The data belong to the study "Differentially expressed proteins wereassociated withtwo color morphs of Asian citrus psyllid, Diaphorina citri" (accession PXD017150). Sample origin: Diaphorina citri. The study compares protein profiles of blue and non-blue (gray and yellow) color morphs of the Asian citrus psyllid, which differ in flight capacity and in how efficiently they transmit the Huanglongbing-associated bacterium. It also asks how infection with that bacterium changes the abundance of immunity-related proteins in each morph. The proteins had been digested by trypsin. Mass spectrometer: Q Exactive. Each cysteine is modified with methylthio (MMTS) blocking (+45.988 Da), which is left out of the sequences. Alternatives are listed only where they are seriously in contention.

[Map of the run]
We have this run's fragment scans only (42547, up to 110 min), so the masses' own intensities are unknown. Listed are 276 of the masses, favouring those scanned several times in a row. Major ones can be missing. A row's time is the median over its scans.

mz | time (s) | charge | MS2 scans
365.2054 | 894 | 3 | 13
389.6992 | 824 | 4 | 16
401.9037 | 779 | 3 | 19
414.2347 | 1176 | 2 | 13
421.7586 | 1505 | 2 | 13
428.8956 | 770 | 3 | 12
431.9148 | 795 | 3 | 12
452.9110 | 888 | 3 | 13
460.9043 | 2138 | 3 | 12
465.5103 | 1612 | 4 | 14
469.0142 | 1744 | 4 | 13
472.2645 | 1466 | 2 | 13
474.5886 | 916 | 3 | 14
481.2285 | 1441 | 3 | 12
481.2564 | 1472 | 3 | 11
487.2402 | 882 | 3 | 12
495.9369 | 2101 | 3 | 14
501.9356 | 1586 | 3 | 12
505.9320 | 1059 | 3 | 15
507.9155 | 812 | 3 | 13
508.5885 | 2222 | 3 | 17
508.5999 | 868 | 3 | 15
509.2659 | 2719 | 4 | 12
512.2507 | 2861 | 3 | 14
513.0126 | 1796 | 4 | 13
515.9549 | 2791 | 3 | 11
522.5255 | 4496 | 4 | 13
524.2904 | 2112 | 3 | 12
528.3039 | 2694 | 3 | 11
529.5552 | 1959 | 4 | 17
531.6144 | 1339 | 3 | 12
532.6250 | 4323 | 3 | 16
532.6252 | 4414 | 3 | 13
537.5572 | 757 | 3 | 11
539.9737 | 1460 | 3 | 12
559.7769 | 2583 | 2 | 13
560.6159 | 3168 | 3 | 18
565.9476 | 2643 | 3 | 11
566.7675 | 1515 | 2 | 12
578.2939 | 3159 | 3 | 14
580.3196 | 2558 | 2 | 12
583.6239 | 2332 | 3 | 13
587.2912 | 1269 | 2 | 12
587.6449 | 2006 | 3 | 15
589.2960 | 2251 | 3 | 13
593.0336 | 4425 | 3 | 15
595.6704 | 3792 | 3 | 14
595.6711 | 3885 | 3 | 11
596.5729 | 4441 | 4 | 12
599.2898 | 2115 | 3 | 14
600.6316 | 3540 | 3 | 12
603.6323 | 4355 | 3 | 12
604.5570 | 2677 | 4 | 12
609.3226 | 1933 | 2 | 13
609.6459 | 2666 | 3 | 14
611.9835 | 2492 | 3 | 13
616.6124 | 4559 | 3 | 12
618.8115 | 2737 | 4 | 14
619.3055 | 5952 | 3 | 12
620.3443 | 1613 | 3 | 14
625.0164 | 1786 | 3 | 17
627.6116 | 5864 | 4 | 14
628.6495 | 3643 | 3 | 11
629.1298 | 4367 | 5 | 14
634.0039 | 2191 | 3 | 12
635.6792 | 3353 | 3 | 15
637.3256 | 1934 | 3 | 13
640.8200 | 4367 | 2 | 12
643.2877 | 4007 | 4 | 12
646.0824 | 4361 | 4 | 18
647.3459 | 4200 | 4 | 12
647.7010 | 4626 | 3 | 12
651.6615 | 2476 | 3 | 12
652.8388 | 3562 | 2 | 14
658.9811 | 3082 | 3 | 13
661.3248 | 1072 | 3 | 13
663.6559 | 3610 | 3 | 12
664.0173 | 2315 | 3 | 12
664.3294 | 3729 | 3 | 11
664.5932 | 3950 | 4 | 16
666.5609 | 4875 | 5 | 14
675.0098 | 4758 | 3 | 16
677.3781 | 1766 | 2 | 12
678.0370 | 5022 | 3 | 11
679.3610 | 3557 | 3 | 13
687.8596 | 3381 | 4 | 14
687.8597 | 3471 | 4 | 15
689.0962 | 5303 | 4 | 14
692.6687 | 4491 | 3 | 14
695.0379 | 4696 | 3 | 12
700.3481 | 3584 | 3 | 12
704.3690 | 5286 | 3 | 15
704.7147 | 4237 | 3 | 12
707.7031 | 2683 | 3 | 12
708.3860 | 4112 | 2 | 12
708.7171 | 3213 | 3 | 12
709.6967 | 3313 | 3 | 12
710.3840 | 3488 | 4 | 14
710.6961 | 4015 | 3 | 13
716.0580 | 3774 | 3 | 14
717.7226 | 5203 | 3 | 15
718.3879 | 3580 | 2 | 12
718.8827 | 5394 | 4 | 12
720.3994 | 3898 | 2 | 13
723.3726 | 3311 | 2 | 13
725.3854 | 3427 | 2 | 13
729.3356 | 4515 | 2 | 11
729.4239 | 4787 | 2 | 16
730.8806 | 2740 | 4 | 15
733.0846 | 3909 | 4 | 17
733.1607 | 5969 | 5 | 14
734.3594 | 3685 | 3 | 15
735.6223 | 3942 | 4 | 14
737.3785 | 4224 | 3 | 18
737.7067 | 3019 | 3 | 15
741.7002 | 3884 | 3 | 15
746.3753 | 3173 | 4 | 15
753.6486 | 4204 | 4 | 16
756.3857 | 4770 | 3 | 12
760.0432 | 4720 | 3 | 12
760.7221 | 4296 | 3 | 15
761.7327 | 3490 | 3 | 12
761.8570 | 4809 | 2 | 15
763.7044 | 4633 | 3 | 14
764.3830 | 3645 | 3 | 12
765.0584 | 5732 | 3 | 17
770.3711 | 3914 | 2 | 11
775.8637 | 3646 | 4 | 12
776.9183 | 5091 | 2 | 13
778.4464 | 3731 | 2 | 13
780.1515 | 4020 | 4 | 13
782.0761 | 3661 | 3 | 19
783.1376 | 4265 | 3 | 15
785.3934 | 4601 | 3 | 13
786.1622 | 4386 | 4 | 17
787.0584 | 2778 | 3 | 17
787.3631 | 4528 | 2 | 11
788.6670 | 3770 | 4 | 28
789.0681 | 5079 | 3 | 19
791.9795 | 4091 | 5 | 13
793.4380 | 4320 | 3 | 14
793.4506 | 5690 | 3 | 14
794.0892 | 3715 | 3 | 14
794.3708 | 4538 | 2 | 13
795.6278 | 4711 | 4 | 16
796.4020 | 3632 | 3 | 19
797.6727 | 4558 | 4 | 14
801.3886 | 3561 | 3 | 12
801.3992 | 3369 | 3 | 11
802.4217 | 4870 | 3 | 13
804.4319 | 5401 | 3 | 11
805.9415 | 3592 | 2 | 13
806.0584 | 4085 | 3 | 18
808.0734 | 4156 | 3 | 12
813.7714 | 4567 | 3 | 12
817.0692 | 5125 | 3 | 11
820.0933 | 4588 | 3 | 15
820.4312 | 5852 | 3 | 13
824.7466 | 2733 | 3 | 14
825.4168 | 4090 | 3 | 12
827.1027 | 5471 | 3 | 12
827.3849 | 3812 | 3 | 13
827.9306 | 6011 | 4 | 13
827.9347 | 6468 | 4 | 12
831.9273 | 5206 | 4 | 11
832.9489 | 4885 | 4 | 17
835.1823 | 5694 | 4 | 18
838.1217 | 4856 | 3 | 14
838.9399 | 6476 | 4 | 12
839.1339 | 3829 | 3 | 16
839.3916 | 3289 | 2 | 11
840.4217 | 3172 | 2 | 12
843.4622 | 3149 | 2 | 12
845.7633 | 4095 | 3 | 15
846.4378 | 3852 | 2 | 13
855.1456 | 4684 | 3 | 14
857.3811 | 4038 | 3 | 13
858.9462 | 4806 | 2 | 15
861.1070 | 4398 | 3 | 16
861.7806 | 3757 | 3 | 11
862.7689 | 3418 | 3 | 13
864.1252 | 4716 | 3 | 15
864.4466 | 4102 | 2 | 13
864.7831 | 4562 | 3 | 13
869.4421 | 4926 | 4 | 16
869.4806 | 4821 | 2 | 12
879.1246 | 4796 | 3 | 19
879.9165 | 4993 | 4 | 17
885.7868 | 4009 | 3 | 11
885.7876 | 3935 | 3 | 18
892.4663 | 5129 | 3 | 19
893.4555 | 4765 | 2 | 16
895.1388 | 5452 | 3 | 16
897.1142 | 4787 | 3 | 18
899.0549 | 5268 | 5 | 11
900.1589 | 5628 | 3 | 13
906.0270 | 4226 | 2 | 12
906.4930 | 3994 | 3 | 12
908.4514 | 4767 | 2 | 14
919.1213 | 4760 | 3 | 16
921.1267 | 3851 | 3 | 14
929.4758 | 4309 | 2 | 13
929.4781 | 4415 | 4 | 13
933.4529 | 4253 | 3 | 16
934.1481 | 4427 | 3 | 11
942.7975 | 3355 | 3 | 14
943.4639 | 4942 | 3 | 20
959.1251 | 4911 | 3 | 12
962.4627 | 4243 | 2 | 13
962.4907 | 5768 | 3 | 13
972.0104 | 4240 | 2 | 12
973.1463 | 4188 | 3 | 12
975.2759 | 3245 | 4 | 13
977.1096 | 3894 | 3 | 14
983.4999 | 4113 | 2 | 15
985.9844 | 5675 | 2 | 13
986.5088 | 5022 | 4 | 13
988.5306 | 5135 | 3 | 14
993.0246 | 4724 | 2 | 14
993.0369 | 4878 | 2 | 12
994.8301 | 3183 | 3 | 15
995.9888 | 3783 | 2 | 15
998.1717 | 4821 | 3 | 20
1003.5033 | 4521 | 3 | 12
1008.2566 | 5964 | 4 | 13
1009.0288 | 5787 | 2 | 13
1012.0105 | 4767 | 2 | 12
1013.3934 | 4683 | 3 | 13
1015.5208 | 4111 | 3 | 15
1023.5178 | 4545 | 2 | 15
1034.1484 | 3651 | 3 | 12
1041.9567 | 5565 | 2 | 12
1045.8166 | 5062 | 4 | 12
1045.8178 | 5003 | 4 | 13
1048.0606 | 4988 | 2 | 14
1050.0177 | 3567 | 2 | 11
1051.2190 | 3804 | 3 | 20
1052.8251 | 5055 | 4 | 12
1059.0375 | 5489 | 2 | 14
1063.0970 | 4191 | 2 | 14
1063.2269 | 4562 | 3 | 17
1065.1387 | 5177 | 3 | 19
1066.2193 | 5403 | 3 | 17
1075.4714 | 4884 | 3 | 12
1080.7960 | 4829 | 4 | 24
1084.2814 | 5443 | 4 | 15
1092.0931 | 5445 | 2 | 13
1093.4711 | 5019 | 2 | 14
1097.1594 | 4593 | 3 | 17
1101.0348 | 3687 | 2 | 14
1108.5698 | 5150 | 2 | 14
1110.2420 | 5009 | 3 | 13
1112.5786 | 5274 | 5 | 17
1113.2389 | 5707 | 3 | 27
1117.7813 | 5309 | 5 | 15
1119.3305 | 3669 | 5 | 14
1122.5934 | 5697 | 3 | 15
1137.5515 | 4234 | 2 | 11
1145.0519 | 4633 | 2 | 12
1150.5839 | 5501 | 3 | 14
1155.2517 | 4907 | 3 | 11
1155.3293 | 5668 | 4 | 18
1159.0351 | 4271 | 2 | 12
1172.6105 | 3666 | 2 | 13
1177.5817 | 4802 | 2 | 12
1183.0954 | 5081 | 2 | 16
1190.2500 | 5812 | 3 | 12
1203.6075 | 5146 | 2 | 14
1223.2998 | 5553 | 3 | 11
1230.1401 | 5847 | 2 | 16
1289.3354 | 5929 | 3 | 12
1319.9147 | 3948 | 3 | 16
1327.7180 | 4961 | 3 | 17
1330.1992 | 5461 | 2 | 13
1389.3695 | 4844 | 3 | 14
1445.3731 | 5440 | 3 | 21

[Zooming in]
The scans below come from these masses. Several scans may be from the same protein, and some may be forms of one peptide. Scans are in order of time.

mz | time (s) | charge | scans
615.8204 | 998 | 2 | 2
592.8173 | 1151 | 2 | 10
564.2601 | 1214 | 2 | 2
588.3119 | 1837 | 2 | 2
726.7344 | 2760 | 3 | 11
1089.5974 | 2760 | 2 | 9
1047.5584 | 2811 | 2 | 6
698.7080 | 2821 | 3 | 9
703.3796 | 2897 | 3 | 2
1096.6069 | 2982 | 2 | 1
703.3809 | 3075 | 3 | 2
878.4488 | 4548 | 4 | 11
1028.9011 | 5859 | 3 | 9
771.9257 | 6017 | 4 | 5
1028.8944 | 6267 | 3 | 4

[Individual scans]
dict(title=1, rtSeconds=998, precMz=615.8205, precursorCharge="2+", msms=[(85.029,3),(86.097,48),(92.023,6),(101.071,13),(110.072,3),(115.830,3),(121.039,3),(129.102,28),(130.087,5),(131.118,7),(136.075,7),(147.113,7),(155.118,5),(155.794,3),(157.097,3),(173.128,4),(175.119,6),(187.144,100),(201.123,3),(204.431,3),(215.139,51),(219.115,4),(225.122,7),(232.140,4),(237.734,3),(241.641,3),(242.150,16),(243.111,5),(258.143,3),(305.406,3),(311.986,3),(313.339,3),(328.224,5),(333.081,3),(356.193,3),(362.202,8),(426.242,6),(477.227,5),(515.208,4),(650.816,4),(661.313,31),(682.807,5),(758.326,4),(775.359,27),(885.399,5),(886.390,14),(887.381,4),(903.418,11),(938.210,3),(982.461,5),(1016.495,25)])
Matched peaks: 147.113 y1, 362.202 y3, 477.227 y4, 661.313 y6, 775.359 y7, 903.418 y8, 1016.495 y9, 215.139 b2, 328.224 b3, 129.102 y1-H2O, 130.087 y1-NH3, 258.143 y2-NH3, 758.326 y7-NH3, 885.399 y8-H2O, 886.390 y8-NH3, 187.144 a2, 242.150 internal-IQ, 243.111 internal-QN, 356.193 internal-IQN, 515.208 internal-PSDSQ, 86.097 imm(L/I), 101.071 imm(Q)
Candidate sequences:
- TIIQNPSDSQK	very high

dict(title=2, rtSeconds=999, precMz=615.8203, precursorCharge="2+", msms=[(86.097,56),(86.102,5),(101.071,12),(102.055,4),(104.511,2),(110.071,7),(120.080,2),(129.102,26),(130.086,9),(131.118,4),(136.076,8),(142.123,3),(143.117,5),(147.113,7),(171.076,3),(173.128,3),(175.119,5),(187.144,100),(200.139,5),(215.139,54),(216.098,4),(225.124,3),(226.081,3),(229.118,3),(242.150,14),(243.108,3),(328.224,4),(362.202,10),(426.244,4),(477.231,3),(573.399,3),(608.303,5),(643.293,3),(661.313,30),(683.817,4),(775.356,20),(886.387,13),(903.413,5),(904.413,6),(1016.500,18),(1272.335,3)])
The same precursor as scan 1 and at about the same time. Shared peaks include that scan's b3, y1, y3, y4, y6, y7, y8 and y9.
Matched peaks: 147.113 y1, 362.202 y3, 477.231 y4, 661.313 y6, 775.356 y7, 903.413 y8, 1016.500 y9, 215.139 b2, 328.224 b3, 129.102 y1-H2O, 130.086 y1-NH3, 886.387 y8-NH3, 187.144 a2, 216.098 internal-SQ, 242.150 internal-IQ, 243.108 internal-QN, 86.097 imm(L/I), 101.071 imm(Q)
Candidate sequences:
- TIIQNPSDSQK	very high

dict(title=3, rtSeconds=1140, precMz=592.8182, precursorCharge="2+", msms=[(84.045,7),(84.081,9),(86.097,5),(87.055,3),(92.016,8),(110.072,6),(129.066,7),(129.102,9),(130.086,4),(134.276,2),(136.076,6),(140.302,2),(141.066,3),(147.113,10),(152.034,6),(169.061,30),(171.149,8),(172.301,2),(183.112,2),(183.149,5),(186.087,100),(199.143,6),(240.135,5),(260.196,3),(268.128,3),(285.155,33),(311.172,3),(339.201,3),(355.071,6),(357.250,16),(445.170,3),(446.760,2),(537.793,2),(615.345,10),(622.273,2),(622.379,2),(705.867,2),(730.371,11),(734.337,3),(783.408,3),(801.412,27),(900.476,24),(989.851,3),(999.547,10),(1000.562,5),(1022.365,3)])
Matched peaks: 147.113 y1, 260.196 y2, 357.250 y3, 615.345 y6, 730.371 y7, 801.412 y8, 900.476 y9, 999.547 y10, 186.087 b2, 285.155 b3, 129.102 y1-H2O, 130.086 y1-NH3, 169.061 b2-NH3, 268.128 b3-NH3, 171.149 internal-VV-CO, 199.143 internal-VV, 84.045 imm(Q-NH3), 84.081 imm(K-NH3), 86.097 imm(L/I), 87.055 imm(N)
Candidate sequences:
- GQVVADSGNPIK	very high

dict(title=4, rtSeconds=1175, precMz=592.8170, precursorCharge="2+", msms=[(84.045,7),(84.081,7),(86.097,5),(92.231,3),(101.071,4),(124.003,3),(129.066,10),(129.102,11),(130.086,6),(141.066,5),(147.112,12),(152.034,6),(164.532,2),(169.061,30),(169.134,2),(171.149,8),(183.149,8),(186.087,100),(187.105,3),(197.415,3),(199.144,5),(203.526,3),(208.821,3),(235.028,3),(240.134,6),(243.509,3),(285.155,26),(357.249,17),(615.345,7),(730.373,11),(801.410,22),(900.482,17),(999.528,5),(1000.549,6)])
The same precursor as scan 3. Recurring here: that scan's b2, b3, y1, y3, y6, y7, y8 and y9.
Matched peaks: 147.112 y1, 357.249 y3, 615.345 y6, 730.373 y7, 801.410 y8, 900.482 y9, 186.087 b2, 285.155 b3, 129.102 y1-H2O, 130.086 y1-NH3, 169.061 b2-NH3, 171.149 internal-VV-CO, 199.144 internal-VV, 84.045 imm(Q-NH3), 84.081 imm(K-NH3), 86.097 imm(L/I), 101.071 imm(Q)
Candidate sequences:
- GQVVADSGNPIK	very high

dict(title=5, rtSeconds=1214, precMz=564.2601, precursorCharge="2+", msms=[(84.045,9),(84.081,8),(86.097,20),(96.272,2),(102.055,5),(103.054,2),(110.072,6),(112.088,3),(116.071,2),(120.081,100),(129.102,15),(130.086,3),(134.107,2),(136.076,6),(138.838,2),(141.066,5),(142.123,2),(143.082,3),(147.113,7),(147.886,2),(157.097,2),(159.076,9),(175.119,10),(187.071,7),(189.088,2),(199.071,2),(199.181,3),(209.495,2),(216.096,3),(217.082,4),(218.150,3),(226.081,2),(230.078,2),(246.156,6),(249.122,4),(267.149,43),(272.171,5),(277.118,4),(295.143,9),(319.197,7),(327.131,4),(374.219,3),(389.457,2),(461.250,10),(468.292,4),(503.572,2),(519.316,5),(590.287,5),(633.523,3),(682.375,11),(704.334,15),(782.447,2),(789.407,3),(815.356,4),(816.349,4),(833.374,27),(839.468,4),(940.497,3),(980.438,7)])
Matched peaks: 175.119 y1, 246.156 y2, 374.219 y3, 461.250 y4, 590.287 y5, 704.334 y6, 833.374 y7, 980.438 y8, 295.143 b2, 815.356 y7-H2O, 816.349 y7-NH3, 267.149 a2, 189.088 internal-ES-CO, 199.071 internal-ES-H2O, 216.096 internal-SQ, 217.082 internal-ES, 249.122 internal-FE-CO, 277.118 internal-FE, 84.045 imm(E-H2O), 102.055 imm(E), 112.088 imm(R-NH3), 120.081 imm(F)
Candidate sequences:
- FFENESQAR	very high

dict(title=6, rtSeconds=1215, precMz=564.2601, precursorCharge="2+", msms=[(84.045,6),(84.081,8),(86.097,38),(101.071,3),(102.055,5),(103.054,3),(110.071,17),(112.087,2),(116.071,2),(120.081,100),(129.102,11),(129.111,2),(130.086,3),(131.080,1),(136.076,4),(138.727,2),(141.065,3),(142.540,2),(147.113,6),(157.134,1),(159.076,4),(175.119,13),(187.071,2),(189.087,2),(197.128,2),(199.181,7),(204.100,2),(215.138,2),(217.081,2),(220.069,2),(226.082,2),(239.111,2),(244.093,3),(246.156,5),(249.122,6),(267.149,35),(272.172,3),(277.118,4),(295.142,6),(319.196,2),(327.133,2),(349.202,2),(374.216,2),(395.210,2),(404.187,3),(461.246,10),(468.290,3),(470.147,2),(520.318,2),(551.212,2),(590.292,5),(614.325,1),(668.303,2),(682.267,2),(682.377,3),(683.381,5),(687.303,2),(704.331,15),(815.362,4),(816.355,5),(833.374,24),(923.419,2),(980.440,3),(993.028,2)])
The same precursor as scan 5 and at about the same time. Recurring here: that scan's y1, y2, y3, y4, y5, y6, y7 and y8.
Matched peaks: 175.119 y1, 246.156 y2, 374.216 y3, 461.246 y4, 590.292 y5, 704.331 y6, 833.374 y7, 980.440 y8, 295.142 b2, 687.303 y6-NH3, 815.362 y7-H2O, 267.149 a2, 189.087 internal-ES-CO, 217.081 internal-ES, 226.082 internal-EN-H2O, 244.093 internal-EN, 249.122 internal-FE-CO, 277.118 internal-FE, 84.045 imm(E-H2O), 101.071 imm(Q), 102.055 imm(E), 112.087 imm(R-NH3), 120.081 imm(F)
Candidate sequences:
- FFENESQAR	very high

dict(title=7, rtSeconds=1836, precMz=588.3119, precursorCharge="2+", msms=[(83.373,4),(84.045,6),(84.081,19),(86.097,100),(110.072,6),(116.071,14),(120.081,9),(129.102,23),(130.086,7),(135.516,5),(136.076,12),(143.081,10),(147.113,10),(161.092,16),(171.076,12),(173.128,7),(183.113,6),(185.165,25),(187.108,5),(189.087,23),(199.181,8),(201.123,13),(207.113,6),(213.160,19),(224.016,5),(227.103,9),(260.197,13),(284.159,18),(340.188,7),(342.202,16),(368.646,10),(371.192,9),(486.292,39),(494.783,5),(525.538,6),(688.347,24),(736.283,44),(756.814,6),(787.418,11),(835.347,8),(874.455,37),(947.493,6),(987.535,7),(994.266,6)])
Matched peaks: 147.113 y1, 260.197 y2, 486.292 y4, 688.347 y6, 787.418 y7, 874.455 y8, 987.535 y9, 189.087 b2, 129.102 y1-H2O, 130.086 y1-NH3, 171.076 b2-H2O, 284.159 b3-H2O, 371.192 b4-H2O, 161.092 a2, 173.128 internal-LS-CO, 183.113 internal-LS-H2O, 187.108 internal-SV, 201.123 internal-LS, 227.103 internal-PE, 340.188 internal-PEL, 84.045 imm(E-H2O), 84.081 imm(K-NH3), 86.097 imm(L/I)
Candidate sequences:
- STLSVSDPELK	very high

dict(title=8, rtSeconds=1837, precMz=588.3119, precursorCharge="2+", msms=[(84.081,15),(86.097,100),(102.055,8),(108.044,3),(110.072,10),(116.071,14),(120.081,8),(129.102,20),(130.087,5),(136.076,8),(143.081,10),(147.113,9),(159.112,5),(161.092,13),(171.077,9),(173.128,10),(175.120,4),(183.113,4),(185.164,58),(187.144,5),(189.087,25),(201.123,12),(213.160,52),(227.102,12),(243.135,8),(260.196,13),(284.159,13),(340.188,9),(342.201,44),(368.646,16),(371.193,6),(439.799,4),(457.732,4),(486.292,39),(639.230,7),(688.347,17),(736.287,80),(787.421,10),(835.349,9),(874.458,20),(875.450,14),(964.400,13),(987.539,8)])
Same precursor as scan 7 and at about the same time. Shared peaks include scan 7's b2, y1, y2, y4, y6, y7, y8 and y9.
Matched peaks: 147.113 y1, 260.196 y2, 486.292 y4, 688.347 y6, 787.421 y7, 874.458 y8, 987.539 y9, 189.087 b2, 129.102 y1-H2O, 130.087 y1-NH3, 171.077 b2-H2O, 284.159 b3-H2O, 371.193 b4-H2O, 161.092 a2, 340.188 internal-PEL, 84.081 imm(K-NH3), 86.097 imm(L/I), 102.055 imm(E)
Candidate sequences:
- STLSVSDPELK	very high
Likely also present: VIEVPSGGGGCR (2+, m/z 588.78): 175.120 y1, 213.160 b2, 342.201 b3, 639.230 y7, 736.287 y8, 835.349 y9, 964.400 y10

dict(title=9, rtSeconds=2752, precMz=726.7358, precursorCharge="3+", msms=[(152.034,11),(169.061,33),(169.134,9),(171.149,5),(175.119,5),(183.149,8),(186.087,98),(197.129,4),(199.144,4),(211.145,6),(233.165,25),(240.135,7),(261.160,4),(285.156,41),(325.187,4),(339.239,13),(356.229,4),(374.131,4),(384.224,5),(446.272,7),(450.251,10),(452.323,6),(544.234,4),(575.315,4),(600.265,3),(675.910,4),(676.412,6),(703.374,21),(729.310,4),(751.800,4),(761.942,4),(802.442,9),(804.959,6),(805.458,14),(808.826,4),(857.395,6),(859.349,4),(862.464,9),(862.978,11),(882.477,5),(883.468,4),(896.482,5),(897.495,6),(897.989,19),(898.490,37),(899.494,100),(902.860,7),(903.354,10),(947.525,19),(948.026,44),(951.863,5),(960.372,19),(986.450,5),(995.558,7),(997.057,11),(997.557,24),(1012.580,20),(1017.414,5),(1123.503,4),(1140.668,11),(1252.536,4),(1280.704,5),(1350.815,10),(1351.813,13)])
Against scan 3, the neutral mass is about 993.56 Da heavier. The peaks in common include that scan's b2 and b3. Moved by the same mass: scan 3's y1 to 1140.668 (y11 here), y3 to 1350.815 (y13 here).
Matched peaks: 175.119 y1, 446.272 y4, 575.315 y5, 703.374 y7, 802.442 y8, 899.494 y9, 450.251 y9²⁺, 1012.580 y10, 1140.668 y11, 1350.815 y13, 675.910 y13²⁺, 804.959 y16²⁺, 862.464 y17²⁺, 897.989 y18²⁺, 947.525 y19²⁺, 997.057 y20²⁺, 186.087 b2, 285.156 b3, 384.224 b4, 995.558 y10-NH3, 169.061 b2-NH3, 356.229 a4, 169.134 internal-PV-CO, 171.149 internal-VV-CO, 183.149 internal-PI-CO, 197.129 internal-PV, 199.144 internal-VV, 211.145 internal-PI, 325.187 internal-NPI, 339.239 internal-PIK, 374.131 internal-DSGN, 452.323 internal-PIKI, 676.412 y13²⁺ 13C, 898.490 y18²⁺ 13C, 997.557 y20²⁺ 13C, 1351.813 y13 13C
Candidate sequences:
- GQVVADSGNPIKIPVGAETLGR	very high
Likely also present: FLDSTNCTEHEKELYCR (3+, m/z 727.30): 261.160 b2, 600.265 y4, 729.310 y5, 857.395 y6, 986.450 y7, 1123.503 y8

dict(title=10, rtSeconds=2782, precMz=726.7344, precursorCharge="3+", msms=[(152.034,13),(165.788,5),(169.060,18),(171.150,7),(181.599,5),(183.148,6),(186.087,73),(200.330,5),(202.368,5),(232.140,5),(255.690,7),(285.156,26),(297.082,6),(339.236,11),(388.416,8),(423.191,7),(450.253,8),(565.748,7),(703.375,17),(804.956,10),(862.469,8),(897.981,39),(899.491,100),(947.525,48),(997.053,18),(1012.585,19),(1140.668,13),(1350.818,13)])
The same precursor as scan 9 and at about the same time. The peaks in common include scan 9's y10, y11, y13, y16²⁺, y17²⁺, y18²⁺, y19²⁺ and y20²⁺.
Matched peaks: 232.140 y2, 703.375 y7, 899.491 y9, 450.253 y9²⁺, 1012.585 y10, 1140.668 y11, 1350.818 y13, 804.956 y16²⁺, 862.469 y17²⁺, 897.981 y18²⁺, 947.525 y19²⁺, 997.053 y20²⁺, 186.087 b2, 285.156 b3, 169.060 b2-NH3, 339.236 internal-PIK
Candidate sequences:
- GQVVADSGNPIKIPVGAETLGR	very high

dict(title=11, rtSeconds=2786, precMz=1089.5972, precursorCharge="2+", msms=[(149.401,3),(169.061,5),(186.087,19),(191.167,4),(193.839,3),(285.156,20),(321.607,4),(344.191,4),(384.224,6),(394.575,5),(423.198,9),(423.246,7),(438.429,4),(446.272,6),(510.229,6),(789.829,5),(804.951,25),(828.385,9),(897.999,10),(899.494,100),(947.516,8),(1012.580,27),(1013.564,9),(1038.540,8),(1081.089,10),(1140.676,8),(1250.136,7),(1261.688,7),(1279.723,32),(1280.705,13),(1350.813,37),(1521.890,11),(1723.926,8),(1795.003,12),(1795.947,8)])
Same neutral mass as scan 10, in a different charge state and at about the same time. Shared peaks include that scan's b3, y9, y10, y11, y13, y16²⁺, y18²⁺ and y19²⁺.
Matched peaks: 446.272 y4, 899.494 y9, 1012.580 y10, 1140.676 y11, 1350.813 y13, 1521.890 y15, 804.951 y16²⁺, 1723.926 y17, 897.999 y18²⁺, 947.516 y19²⁺, 186.087 b2, 285.156 b3, 384.224 b4, 828.385 b9, 169.061 b2-NH3, 1261.688 b13-H2O, 1081.089 p-NH3²⁺
Candidate sequences:
- GQVVADSGNPIKIPVGAETLGR	very high

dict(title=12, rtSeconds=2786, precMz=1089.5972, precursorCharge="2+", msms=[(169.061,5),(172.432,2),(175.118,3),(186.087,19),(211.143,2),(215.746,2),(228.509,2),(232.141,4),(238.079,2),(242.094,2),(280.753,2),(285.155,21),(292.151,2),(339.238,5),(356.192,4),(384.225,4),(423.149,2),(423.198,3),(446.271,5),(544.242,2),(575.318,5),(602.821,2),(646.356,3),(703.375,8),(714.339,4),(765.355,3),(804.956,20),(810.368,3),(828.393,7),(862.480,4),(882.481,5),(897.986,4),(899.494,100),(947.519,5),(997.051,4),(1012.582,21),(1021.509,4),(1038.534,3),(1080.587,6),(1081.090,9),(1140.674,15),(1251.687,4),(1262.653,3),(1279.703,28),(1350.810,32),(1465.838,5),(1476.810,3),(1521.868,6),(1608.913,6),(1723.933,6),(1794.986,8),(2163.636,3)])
Same precursor as scan 11 and at about the same time. Recurring here: scan 11's y10, y11, y13, y15, y16²⁺, y17, y18²⁺ and y19²⁺.
Matched peaks: 175.118 y1, 232.141 y2, 446.271 y4, 575.318 y5, 646.356 y6, 703.375 y7, 899.494 y9, 1012.582 y10, 1140.674 y11, 1350.810 y13, 1521.868 y15, 1608.913 y16, 804.956 y16²⁺, 1723.933 y17, 862.480 y17²⁺, 1794.986 y18, 897.986 y18²⁺, 947.519 y19²⁺, 997.051 y20²⁺, 186.087 b2, 285.155 b3, 384.225 b4, 714.339 b8, 828.393 b9, 1038.534 b11, 1279.703 b13, 882.481 y9-NH3, 169.061 b2-NH3, 810.368 b9-H2O, 1021.509 b11-NH3, 1262.653 b13-NH3, 1080.587 p-H2O²⁺, 1081.090 p-NH3²⁺, 211.143 internal-PI, 339.238 internal-PIK
Candidate sequences:
- GQVVADSGNPIKIPVGAETLGR	very high

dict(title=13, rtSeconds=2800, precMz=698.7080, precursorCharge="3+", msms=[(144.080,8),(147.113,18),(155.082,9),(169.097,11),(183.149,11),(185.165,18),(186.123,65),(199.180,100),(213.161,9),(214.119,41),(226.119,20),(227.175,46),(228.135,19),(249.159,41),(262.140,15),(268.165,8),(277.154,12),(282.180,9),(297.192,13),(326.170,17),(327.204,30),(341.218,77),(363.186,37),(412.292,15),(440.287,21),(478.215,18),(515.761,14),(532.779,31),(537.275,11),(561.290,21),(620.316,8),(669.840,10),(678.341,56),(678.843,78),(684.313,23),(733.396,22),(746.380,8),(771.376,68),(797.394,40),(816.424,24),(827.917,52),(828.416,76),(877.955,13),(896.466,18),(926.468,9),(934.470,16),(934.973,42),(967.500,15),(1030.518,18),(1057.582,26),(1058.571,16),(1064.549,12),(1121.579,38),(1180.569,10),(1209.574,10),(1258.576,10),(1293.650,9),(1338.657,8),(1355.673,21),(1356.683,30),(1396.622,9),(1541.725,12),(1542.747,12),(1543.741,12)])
Matched peaks: 147.113 y1, 262.140 y2, 363.186 y3, 478.215 y4, 1030.518 y9, 515.761 y9²⁺, 1355.673 y12, 678.341 y12²⁺, 1541.725 y14, 771.376 y14²⁺, 827.917 y15²⁺, 934.470 y17²⁺, 227.175 b2, 341.218 b3, 440.287 b4, 1338.657 y12-NH3, 199.180 a2, 412.292 a4, 268.165 internal-GPI, 326.170 internal-PID, 327.204 internal-INV, 678.843 y12²⁺ 13C, 828.416 y15²⁺ 13C, 1356.683 y12 13C
Candidate sequences:
- IINVIGEPIDERGPIDTDK	very high
Likely also present: YLGPAVLM[Oxidation]QAYR (2+, m/z 699.37): 277.154 b2, 537.275 y4, 684.313 y5, 797.394 y6, 896.466 y7, 967.500 y8, 1064.549 y9, 1121.579 y10

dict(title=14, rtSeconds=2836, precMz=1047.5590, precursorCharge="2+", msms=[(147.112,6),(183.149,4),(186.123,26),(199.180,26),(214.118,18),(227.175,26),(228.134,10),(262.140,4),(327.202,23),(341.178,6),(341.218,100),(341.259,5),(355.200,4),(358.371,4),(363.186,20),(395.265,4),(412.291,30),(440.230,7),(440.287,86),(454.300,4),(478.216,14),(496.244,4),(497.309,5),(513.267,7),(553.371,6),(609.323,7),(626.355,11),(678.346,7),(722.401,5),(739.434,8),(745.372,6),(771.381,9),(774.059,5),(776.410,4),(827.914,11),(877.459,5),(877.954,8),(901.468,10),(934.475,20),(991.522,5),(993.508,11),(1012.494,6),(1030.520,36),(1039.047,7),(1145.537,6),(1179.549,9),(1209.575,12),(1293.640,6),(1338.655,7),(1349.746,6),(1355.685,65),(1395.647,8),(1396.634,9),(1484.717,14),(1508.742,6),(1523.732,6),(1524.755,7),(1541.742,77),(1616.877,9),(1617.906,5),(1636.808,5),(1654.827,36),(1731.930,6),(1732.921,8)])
The same neutral mass as scan 13, at another charge. The peaks in common include scan 13's y4, y9, y12, y12²⁺, y14, y14²⁺, y15²⁺ and y17²⁺.
Matched peaks: 147.112 y1, 262.140 y2, 363.186 y3, 478.216 y4, 745.372 y7, 901.468 y8, 1030.520 y9, 1145.537 y10, 1355.685 y12, 678.346 y12²⁺, 1484.717 y13, 1541.742 y14, 771.381 y14²⁺, 1654.827 y15, 827.914 y15²⁺, 877.459 y16²⁺, 934.475 y17²⁺, 227.175 b2, 341.218 b3, 440.287 b4, 553.371 b5, 739.434 b7, 1349.746 b12, 1616.877 b15, 1731.930 b16, 1012.494 y9-H2O, 1338.655 y12-NH3, 1523.732 y14-H2O, 1636.808 y15-H2O, 722.401 b7-NH3, 199.180 a2, 412.291 a4, 1039.047 p-NH3²⁺, 186.123 internal-NV-CO, 214.118 internal-NV, 228.134 internal-IN, 327.202 internal-INV, 877.954 y16²⁺ 13C, 1732.921 b16 13C
Candidate sequences:
- IINVIGEPIDERGPIDTDK	very high

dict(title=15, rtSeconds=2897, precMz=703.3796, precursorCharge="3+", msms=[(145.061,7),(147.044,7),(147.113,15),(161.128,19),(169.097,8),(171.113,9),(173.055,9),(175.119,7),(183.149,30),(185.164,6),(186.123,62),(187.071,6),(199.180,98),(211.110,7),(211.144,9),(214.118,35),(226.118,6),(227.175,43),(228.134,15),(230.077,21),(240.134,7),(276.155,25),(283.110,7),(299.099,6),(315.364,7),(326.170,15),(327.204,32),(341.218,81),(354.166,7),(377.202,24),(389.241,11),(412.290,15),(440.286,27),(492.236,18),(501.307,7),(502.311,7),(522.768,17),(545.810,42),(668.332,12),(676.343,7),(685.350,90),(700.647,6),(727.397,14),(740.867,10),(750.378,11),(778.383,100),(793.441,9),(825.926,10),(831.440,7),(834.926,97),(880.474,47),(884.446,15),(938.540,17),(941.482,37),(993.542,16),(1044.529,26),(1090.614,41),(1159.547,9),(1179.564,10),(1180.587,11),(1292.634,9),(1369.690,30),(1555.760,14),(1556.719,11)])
Matched peaks: none
Candidate sequences: unassigned

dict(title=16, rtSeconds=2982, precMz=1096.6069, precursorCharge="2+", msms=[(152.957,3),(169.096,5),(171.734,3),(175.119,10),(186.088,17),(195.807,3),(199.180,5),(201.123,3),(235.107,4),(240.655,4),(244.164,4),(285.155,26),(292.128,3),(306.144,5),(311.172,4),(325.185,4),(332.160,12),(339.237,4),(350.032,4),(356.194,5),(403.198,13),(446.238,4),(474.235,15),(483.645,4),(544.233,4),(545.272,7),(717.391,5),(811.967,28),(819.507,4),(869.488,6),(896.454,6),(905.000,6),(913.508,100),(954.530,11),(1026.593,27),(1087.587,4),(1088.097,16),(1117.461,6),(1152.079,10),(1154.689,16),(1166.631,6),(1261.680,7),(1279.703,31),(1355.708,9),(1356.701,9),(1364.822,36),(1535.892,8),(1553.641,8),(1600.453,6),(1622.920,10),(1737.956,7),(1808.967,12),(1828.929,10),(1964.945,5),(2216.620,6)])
Against scan 9, the neutral mass is about 14.01 Da heavier. The peaks in common include that scan's b2, b3 and y1. Shifted by that mass: scan 9's y7 to 717.391, y9 to 913.508, y10 to 1026.593, y11 to 1154.689, y13 to 1364.822.
Matched peaks: 175.119 y1, 717.391 y7, 913.508 y9, 1026.593 y10, 1154.689 y11, 1364.822 y13, 1535.892 y15, 1622.920 y16, 811.967 y16²⁺, 1737.956 y17, 869.488 y17²⁺, 1808.967 y18, 905.000 y18²⁺, 954.530 y19²⁺, 186.088 b2, 285.155 b3, 1166.631 b12, 1279.703 b13, 1261.680 b13-H2O, 1087.587 p-H2O²⁺, 1088.097 p-NH3²⁺, 325.185 internal-NPI, 339.237 internal-PIK
Candidate sequences:
- GQVVADSGNPIKIPVGAE[Methyl]TLGR	moderate

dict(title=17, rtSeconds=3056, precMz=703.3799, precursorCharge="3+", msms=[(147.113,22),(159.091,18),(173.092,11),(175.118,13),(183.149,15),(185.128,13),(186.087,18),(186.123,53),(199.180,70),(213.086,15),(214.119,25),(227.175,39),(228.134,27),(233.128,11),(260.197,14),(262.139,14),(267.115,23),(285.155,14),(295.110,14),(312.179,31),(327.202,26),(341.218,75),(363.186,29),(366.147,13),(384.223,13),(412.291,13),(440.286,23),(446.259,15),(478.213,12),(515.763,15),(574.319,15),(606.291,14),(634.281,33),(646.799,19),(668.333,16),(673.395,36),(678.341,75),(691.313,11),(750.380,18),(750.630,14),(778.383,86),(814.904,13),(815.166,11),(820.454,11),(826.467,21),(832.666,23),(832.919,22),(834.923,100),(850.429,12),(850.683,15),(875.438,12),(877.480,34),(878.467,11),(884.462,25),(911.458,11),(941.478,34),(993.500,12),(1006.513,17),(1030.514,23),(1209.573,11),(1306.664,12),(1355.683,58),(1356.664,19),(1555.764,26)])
Compared with scan 14, this peptide measures about 14.01 Da heavier. Shared peaks include that scan's b4, y1, y2, y3, y4, y9, y12 and y12²⁺. Moved by the same mass, divided by the ion's charge: scan 14's y14 to 1555.764, y14²⁺ to 778.383, y15²⁺ to 834.923, y16²⁺ to 884.462, y17²⁺ to 941.478.
Matched peaks: 147.113 y1, 262.139 y2, 363.186 y3, 478.213 y4, 1030.514 y9, 515.763 y9²⁺, 1355.683 y12, 678.341 y12²⁺, 1555.764 y14, 778.383 y14²⁺, 834.923 y15²⁺, 884.462 y16²⁺, 941.478 y17²⁺, 227.175 b2, 341.218 b3, 440.286 b4, 173.092 y3-H2O²⁺, 199.180 a2, 412.291 a4, 186.123 internal-NV-CO, 214.119 internal-NV, 228.134 internal-IN, 327.202 internal-INV, 384.223 internal-NVIG, 668.333 internal-PIDERG
Candidate sequences:
- IINVIGE[Methyl]PIDERGPIDTDK	high

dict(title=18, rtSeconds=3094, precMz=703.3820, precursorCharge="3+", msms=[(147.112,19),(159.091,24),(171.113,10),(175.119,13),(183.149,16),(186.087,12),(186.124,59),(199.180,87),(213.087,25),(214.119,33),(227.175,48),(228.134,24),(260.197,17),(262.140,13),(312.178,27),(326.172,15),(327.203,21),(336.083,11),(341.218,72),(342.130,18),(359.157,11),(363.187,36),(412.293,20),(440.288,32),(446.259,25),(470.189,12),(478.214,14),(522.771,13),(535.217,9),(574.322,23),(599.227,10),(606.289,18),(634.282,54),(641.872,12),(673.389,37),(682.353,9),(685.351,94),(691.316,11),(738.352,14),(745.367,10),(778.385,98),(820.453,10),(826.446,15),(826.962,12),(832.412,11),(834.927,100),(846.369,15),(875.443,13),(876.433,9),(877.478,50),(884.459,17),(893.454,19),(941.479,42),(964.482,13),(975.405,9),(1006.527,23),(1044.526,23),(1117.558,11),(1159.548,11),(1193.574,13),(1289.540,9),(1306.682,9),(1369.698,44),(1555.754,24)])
The same precursor as scan 17. A modification may sit on another residue here, which would move the fragments between the two sites. Shared peaks include scan 17's y2, y3, y4, y14, y14²⁺, y15²⁺, y16²⁺ and y17²⁺.
Matched peaks: 147.112 y1, 262.140 y2, 363.187 y3, 478.214 y4, 745.367 y7, 1044.526 y9, 522.771 y9²⁺, 1159.548 y10, 1369.698 y12, 685.351 y12²⁺, 1555.754 y14, 778.385 y14²⁺, 834.927 y15²⁺, 884.459 y16²⁺, 941.479 y17²⁺, 227.175 b2, 341.218 b3, 440.288 b4, 875.443 y16-H2O²⁺, 199.180 a2, 412.293 a4, 171.113 internal-IG, 186.124 internal-NV-CO, 214.119 internal-NV, 228.134 internal-IN, 326.172 internal-PID, 327.203 internal-INV, 682.353 internal-PIDE[Methyl]RG
Candidate sequences:
- IINVIGEPIDE[Methyl]RGPIDTDK	moderate
- IINVIGEPIDER[Methyl]GPIDTDK	very low
The doubt is over which residue is modified.

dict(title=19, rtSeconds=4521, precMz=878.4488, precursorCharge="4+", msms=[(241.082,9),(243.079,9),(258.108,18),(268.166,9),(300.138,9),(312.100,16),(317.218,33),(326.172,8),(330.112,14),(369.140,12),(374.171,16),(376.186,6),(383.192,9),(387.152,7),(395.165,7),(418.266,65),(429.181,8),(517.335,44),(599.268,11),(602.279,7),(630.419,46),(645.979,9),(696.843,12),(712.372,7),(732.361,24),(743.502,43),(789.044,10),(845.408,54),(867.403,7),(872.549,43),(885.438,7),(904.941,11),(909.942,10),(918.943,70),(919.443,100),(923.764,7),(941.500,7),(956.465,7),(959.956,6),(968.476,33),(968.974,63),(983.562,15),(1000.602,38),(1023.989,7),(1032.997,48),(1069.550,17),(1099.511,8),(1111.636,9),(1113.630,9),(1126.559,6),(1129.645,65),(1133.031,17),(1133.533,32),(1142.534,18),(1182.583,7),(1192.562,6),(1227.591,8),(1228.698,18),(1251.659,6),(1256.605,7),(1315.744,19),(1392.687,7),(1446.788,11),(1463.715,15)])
Matched peaks: 317.218 y3, 418.266 y4, 517.335 y5, 630.419 y6, 743.502 y7, 872.549 y8, 1000.602 y9, 1129.645 y10, 1315.744 y12, 1446.788 y13, 268.166 b3, 383.192 b4, 599.268 b6, 885.438 b9, 956.465 b10, 1069.550 b11, 1392.687 b14, 696.843 b14²⁺, 1463.715 b15, 732.361 b15²⁺, 845.408 b17²⁺, 918.943 b18²⁺, 968.476 b19²⁺, 1032.997 b20²⁺, 1111.636 y10-H2O, 909.942 b18-H2O²⁺, 959.956 b19-NH3²⁺, 1023.989 b20-H2O²⁺, 1133.031 b22-H2O²⁺, 258.108 internal-EQ, 326.172 internal-PID, 369.140 internal-EQE-H2O, 374.171 internal-PEF, 376.186 internal-EFV, 387.152 internal-EQE, 395.165 internal-HADA, 602.279 internal-PEFVE, 919.443 b18²⁺ 13C, 968.974 b19²⁺ 13C, 1133.533 b22-H2O²⁺ 13C
Candidate sequences:
- GPIDTDKSAAIHADAPEFVEMSVEQEILVTGIK	very high

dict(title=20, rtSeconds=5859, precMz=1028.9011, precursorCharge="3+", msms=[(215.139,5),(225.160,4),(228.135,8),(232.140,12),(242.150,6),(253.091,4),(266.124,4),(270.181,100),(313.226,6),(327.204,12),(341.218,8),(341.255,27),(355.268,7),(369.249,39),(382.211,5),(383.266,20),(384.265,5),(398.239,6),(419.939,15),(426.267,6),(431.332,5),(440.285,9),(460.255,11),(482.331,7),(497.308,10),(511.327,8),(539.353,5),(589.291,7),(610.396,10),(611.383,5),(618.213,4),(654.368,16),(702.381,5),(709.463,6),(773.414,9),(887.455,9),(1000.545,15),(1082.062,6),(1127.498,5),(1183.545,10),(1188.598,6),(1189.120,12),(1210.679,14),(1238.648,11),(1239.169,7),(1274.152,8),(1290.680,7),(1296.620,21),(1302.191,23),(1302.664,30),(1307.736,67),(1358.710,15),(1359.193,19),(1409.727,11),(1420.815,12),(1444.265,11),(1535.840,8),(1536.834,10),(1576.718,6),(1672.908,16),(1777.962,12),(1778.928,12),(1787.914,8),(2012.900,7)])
Matched peaks: 232.140 y2, 460.255 y4, 589.291 y5, 702.381 y6, 773.414 y7, 887.455 y8, 1000.545 y9, 1210.679 y11, 1307.736 y12, 654.368 y12²⁺, 1420.815 y13, 1535.840 y14, 1672.908 y15, 1787.914 y16, 1188.598 y21²⁺, 1302.191 y24²⁺, 1358.710 y25²⁺, 270.181 b3, 369.249 b4, 482.331 b5, 539.353 b6, 610.396 b7, 709.463 b8, 1777.962 b17, 1290.680 y12-NH3, 341.255 a4, 228.135 internal-VQ, 242.150 internal-IGA, 253.091 internal-DH, 327.204 internal-GAVV, 341.218 internal-ILN, 383.266 internal-VAVI, 1536.834 y14 13C
Candidate sequences:
- VVAVIGAVVDVQFDHDLPPILNALEVEGR	very high

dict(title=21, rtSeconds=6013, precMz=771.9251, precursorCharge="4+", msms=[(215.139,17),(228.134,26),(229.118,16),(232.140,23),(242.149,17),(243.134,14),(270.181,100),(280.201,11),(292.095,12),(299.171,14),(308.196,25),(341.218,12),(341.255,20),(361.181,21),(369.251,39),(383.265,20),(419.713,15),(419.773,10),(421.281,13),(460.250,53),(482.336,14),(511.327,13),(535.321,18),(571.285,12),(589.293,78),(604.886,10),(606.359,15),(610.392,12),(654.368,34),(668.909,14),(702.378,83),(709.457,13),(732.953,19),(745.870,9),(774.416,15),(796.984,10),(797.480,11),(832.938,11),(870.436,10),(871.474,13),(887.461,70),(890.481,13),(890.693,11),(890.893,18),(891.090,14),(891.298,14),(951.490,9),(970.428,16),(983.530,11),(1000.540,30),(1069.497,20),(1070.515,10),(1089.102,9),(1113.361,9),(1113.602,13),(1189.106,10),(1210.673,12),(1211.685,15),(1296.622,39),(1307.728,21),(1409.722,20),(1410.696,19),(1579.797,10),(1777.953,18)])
The same neutral mass as scan 20, at another charge, but 3 min later. Recurring here: scan 20's y4, y5, y6, y8, y9, y11, y12 and y12²⁺.
Matched peaks: 232.140 y2, 361.181 y3, 460.250 y4, 589.293 y5, 702.378 y6, 887.461 y8, 1000.540 y9, 1210.673 y11, 1307.728 y12, 654.368 y12²⁺, 270.181 b3, 369.251 b4, 482.336 b5, 610.392 b7, 709.457 b8, 832.938 b16²⁺, 1777.953 b17, 571.285 y5-H2O, 870.436 y8-NH3, 341.255 a4, 215.139 internal-LE-CO, 228.134 internal-VQ, 229.118 internal-DL, 242.149 internal-IGA, 243.134 internal-LE, 299.171 internal-LNA, 308.196 internal-LPP, 341.218 internal-ILN, 383.265 internal-VAVI, 421.281 internal-LPPI, 535.321 internal-PPILN, 606.359 internal-PPILNA, 1211.685 y11 13C
Candidate sequences:
- VVAVIGAVVDVQFDHDLPPILNALEVEGR	very high

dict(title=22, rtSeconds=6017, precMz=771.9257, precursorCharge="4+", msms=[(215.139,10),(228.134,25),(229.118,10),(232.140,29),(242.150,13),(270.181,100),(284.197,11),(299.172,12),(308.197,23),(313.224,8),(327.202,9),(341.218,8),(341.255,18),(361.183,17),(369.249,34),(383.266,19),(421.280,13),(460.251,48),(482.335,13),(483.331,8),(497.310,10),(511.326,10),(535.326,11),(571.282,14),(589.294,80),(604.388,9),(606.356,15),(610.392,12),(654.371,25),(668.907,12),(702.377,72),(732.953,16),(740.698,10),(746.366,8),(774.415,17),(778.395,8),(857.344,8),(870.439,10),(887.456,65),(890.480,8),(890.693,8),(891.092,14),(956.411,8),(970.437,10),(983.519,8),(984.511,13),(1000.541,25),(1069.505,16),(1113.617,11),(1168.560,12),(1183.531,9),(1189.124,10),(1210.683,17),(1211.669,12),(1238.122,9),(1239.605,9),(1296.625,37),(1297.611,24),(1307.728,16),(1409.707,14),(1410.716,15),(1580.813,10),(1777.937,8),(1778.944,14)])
The same precursor as scan 21 and at about the same time. Recurring here: that scan's y4, y5, y6, y8, y9, y11, y12 and y12²⁺.
Matched peaks: 232.140 y2, 361.183 y3, 460.251 y4, 589.294 y5, 702.377 y6, 887.456 y8, 1000.541 y9, 1113.617 y10, 1210.683 y11, 1307.728 y12, 654.371 y12²⁺, 270.181 b3, 369.249 b4, 482.335 b5, 610.392 b7, 1777.937 b17, 571.282 y5-H2O, 870.439 y8-NH3, 983.519 y9-NH3, 341.255 a4, 228.134 internal-VQ, 229.118 internal-DL, 242.150 internal-IGA, 284.197 internal-AVI, 299.172 internal-LNA, 308.197 internal-LPP, 327.202 internal-GAVV, 341.218 internal-ILN, 383.266 internal-VAVI, 421.280 internal-LPPI, 535.326 internal-PPILN, 606.356 internal-PPILNA, 1778.944 b17 13C
Candidate sequences:
- VVAVIGAVVDVQFDHDLPPILNALEVEGR	very high

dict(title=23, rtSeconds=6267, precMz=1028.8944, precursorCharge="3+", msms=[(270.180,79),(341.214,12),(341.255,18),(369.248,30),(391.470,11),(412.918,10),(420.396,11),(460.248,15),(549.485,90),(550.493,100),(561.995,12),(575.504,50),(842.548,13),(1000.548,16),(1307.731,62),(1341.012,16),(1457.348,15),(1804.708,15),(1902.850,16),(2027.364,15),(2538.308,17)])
The same neutral mass as scan 21, in a different charge state, but 4 min later. The peaks in common include scan 21's b3, b4, y4, y9 and y12.
Matched peaks: 460.248 y4, 1000.548 y9, 1307.731 y12, 270.180 b3, 369.248 b4, 341.255 a4
Candidate sequences:
- VVAVIGAVVDVQFDHDLPPILNALEVEGR	low

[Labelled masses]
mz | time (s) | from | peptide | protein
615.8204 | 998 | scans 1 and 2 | TIIQNPSDSQK | Proliferation-associated protein 2G4 (A0A1S3D1N2)
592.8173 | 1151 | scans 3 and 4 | GQVVADSGNPIK | H(+)-transporting two-sector ATPase (A0A1S3CWJ4)
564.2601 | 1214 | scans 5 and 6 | FFENESQAR | Proliferation-associated protein 2G4 (A0A1S3D1N2)
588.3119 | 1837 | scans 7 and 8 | STLSVSDPELK | Proliferation-associated protein 2G4 (A0A1S3D1N2)
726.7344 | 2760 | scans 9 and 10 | GQVVADSGNPIKIPVGAETLGR | H(+)-transporting two-sector ATPase (A0A1S3CWJ4)
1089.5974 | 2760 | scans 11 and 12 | GQVVADSGNPIKIPVGAETLGR | H(+)-transporting two-sector ATPase (A0A1S3CWJ4)
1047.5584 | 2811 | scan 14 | IINVIGEPIDERGPIDTDK | H(+)-transporting two-sector ATPase (A0A1S3CWJ4)
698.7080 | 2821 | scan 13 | IINVIGEPIDERGPIDTDK | H(+)-transporting two-sector ATPase (A0A1S3CWJ4)
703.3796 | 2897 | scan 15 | no label | -
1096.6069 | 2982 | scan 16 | GQVVADSGNPIKIPVGAE[Methyl]TLGR (uncertain) | H(+)-transporting two-sector ATPase (A0A1S3CWJ4), if the peptide is right
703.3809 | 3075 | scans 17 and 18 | IINVIGE[Methyl]PIDERGPIDTDK | H(+)-transporting two-sector ATPase (A0A1S3CWJ4)
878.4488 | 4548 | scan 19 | GPIDTDKSAAIHADAPEFVEMSVEQEILVTGIK | H(+)-transporting two-sector ATPase (A0A1S3CWJ4)
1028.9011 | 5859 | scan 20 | VVAVIGAVVDVQFDHDLPPILNALEVEGR | H(+)-transporting two-sector ATPase (A0A1S3CWJ4)
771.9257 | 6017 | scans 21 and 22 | VVAVIGAVVDVQFDHDLPPILNALEVEGR | H(+)-transporting two-sector ATPase (A0A1S3CWJ4)
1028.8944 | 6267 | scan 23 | VVAVIGAVVDVQFDHDLPPILNALEVEGR (uncertain) | H(+)-transporting two-sector ATPase (A0A1S3CWJ4), if the peptide is right

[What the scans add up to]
- Scans 1, 2, 5, 6, 7 and 8: 3 peptides of Proliferation-associated protein 2G4 (LOC103509465, A0A1S3D1N2). These scans cover residues 202-212, 283-291 and 346-356 of its 402 residues.
- Scans 3, 4, 9, 10, 11, 12, 13, 14, 17, 18, 19, 20, 21 and 22: 5 peptides of H(+)-transporting two-sector ATPase (LOC103506594, A0A1S3CWJ4). These scans cover residues 56-84 and 115-181 of its 266 residues. Scans 16 and 23 may belong here too.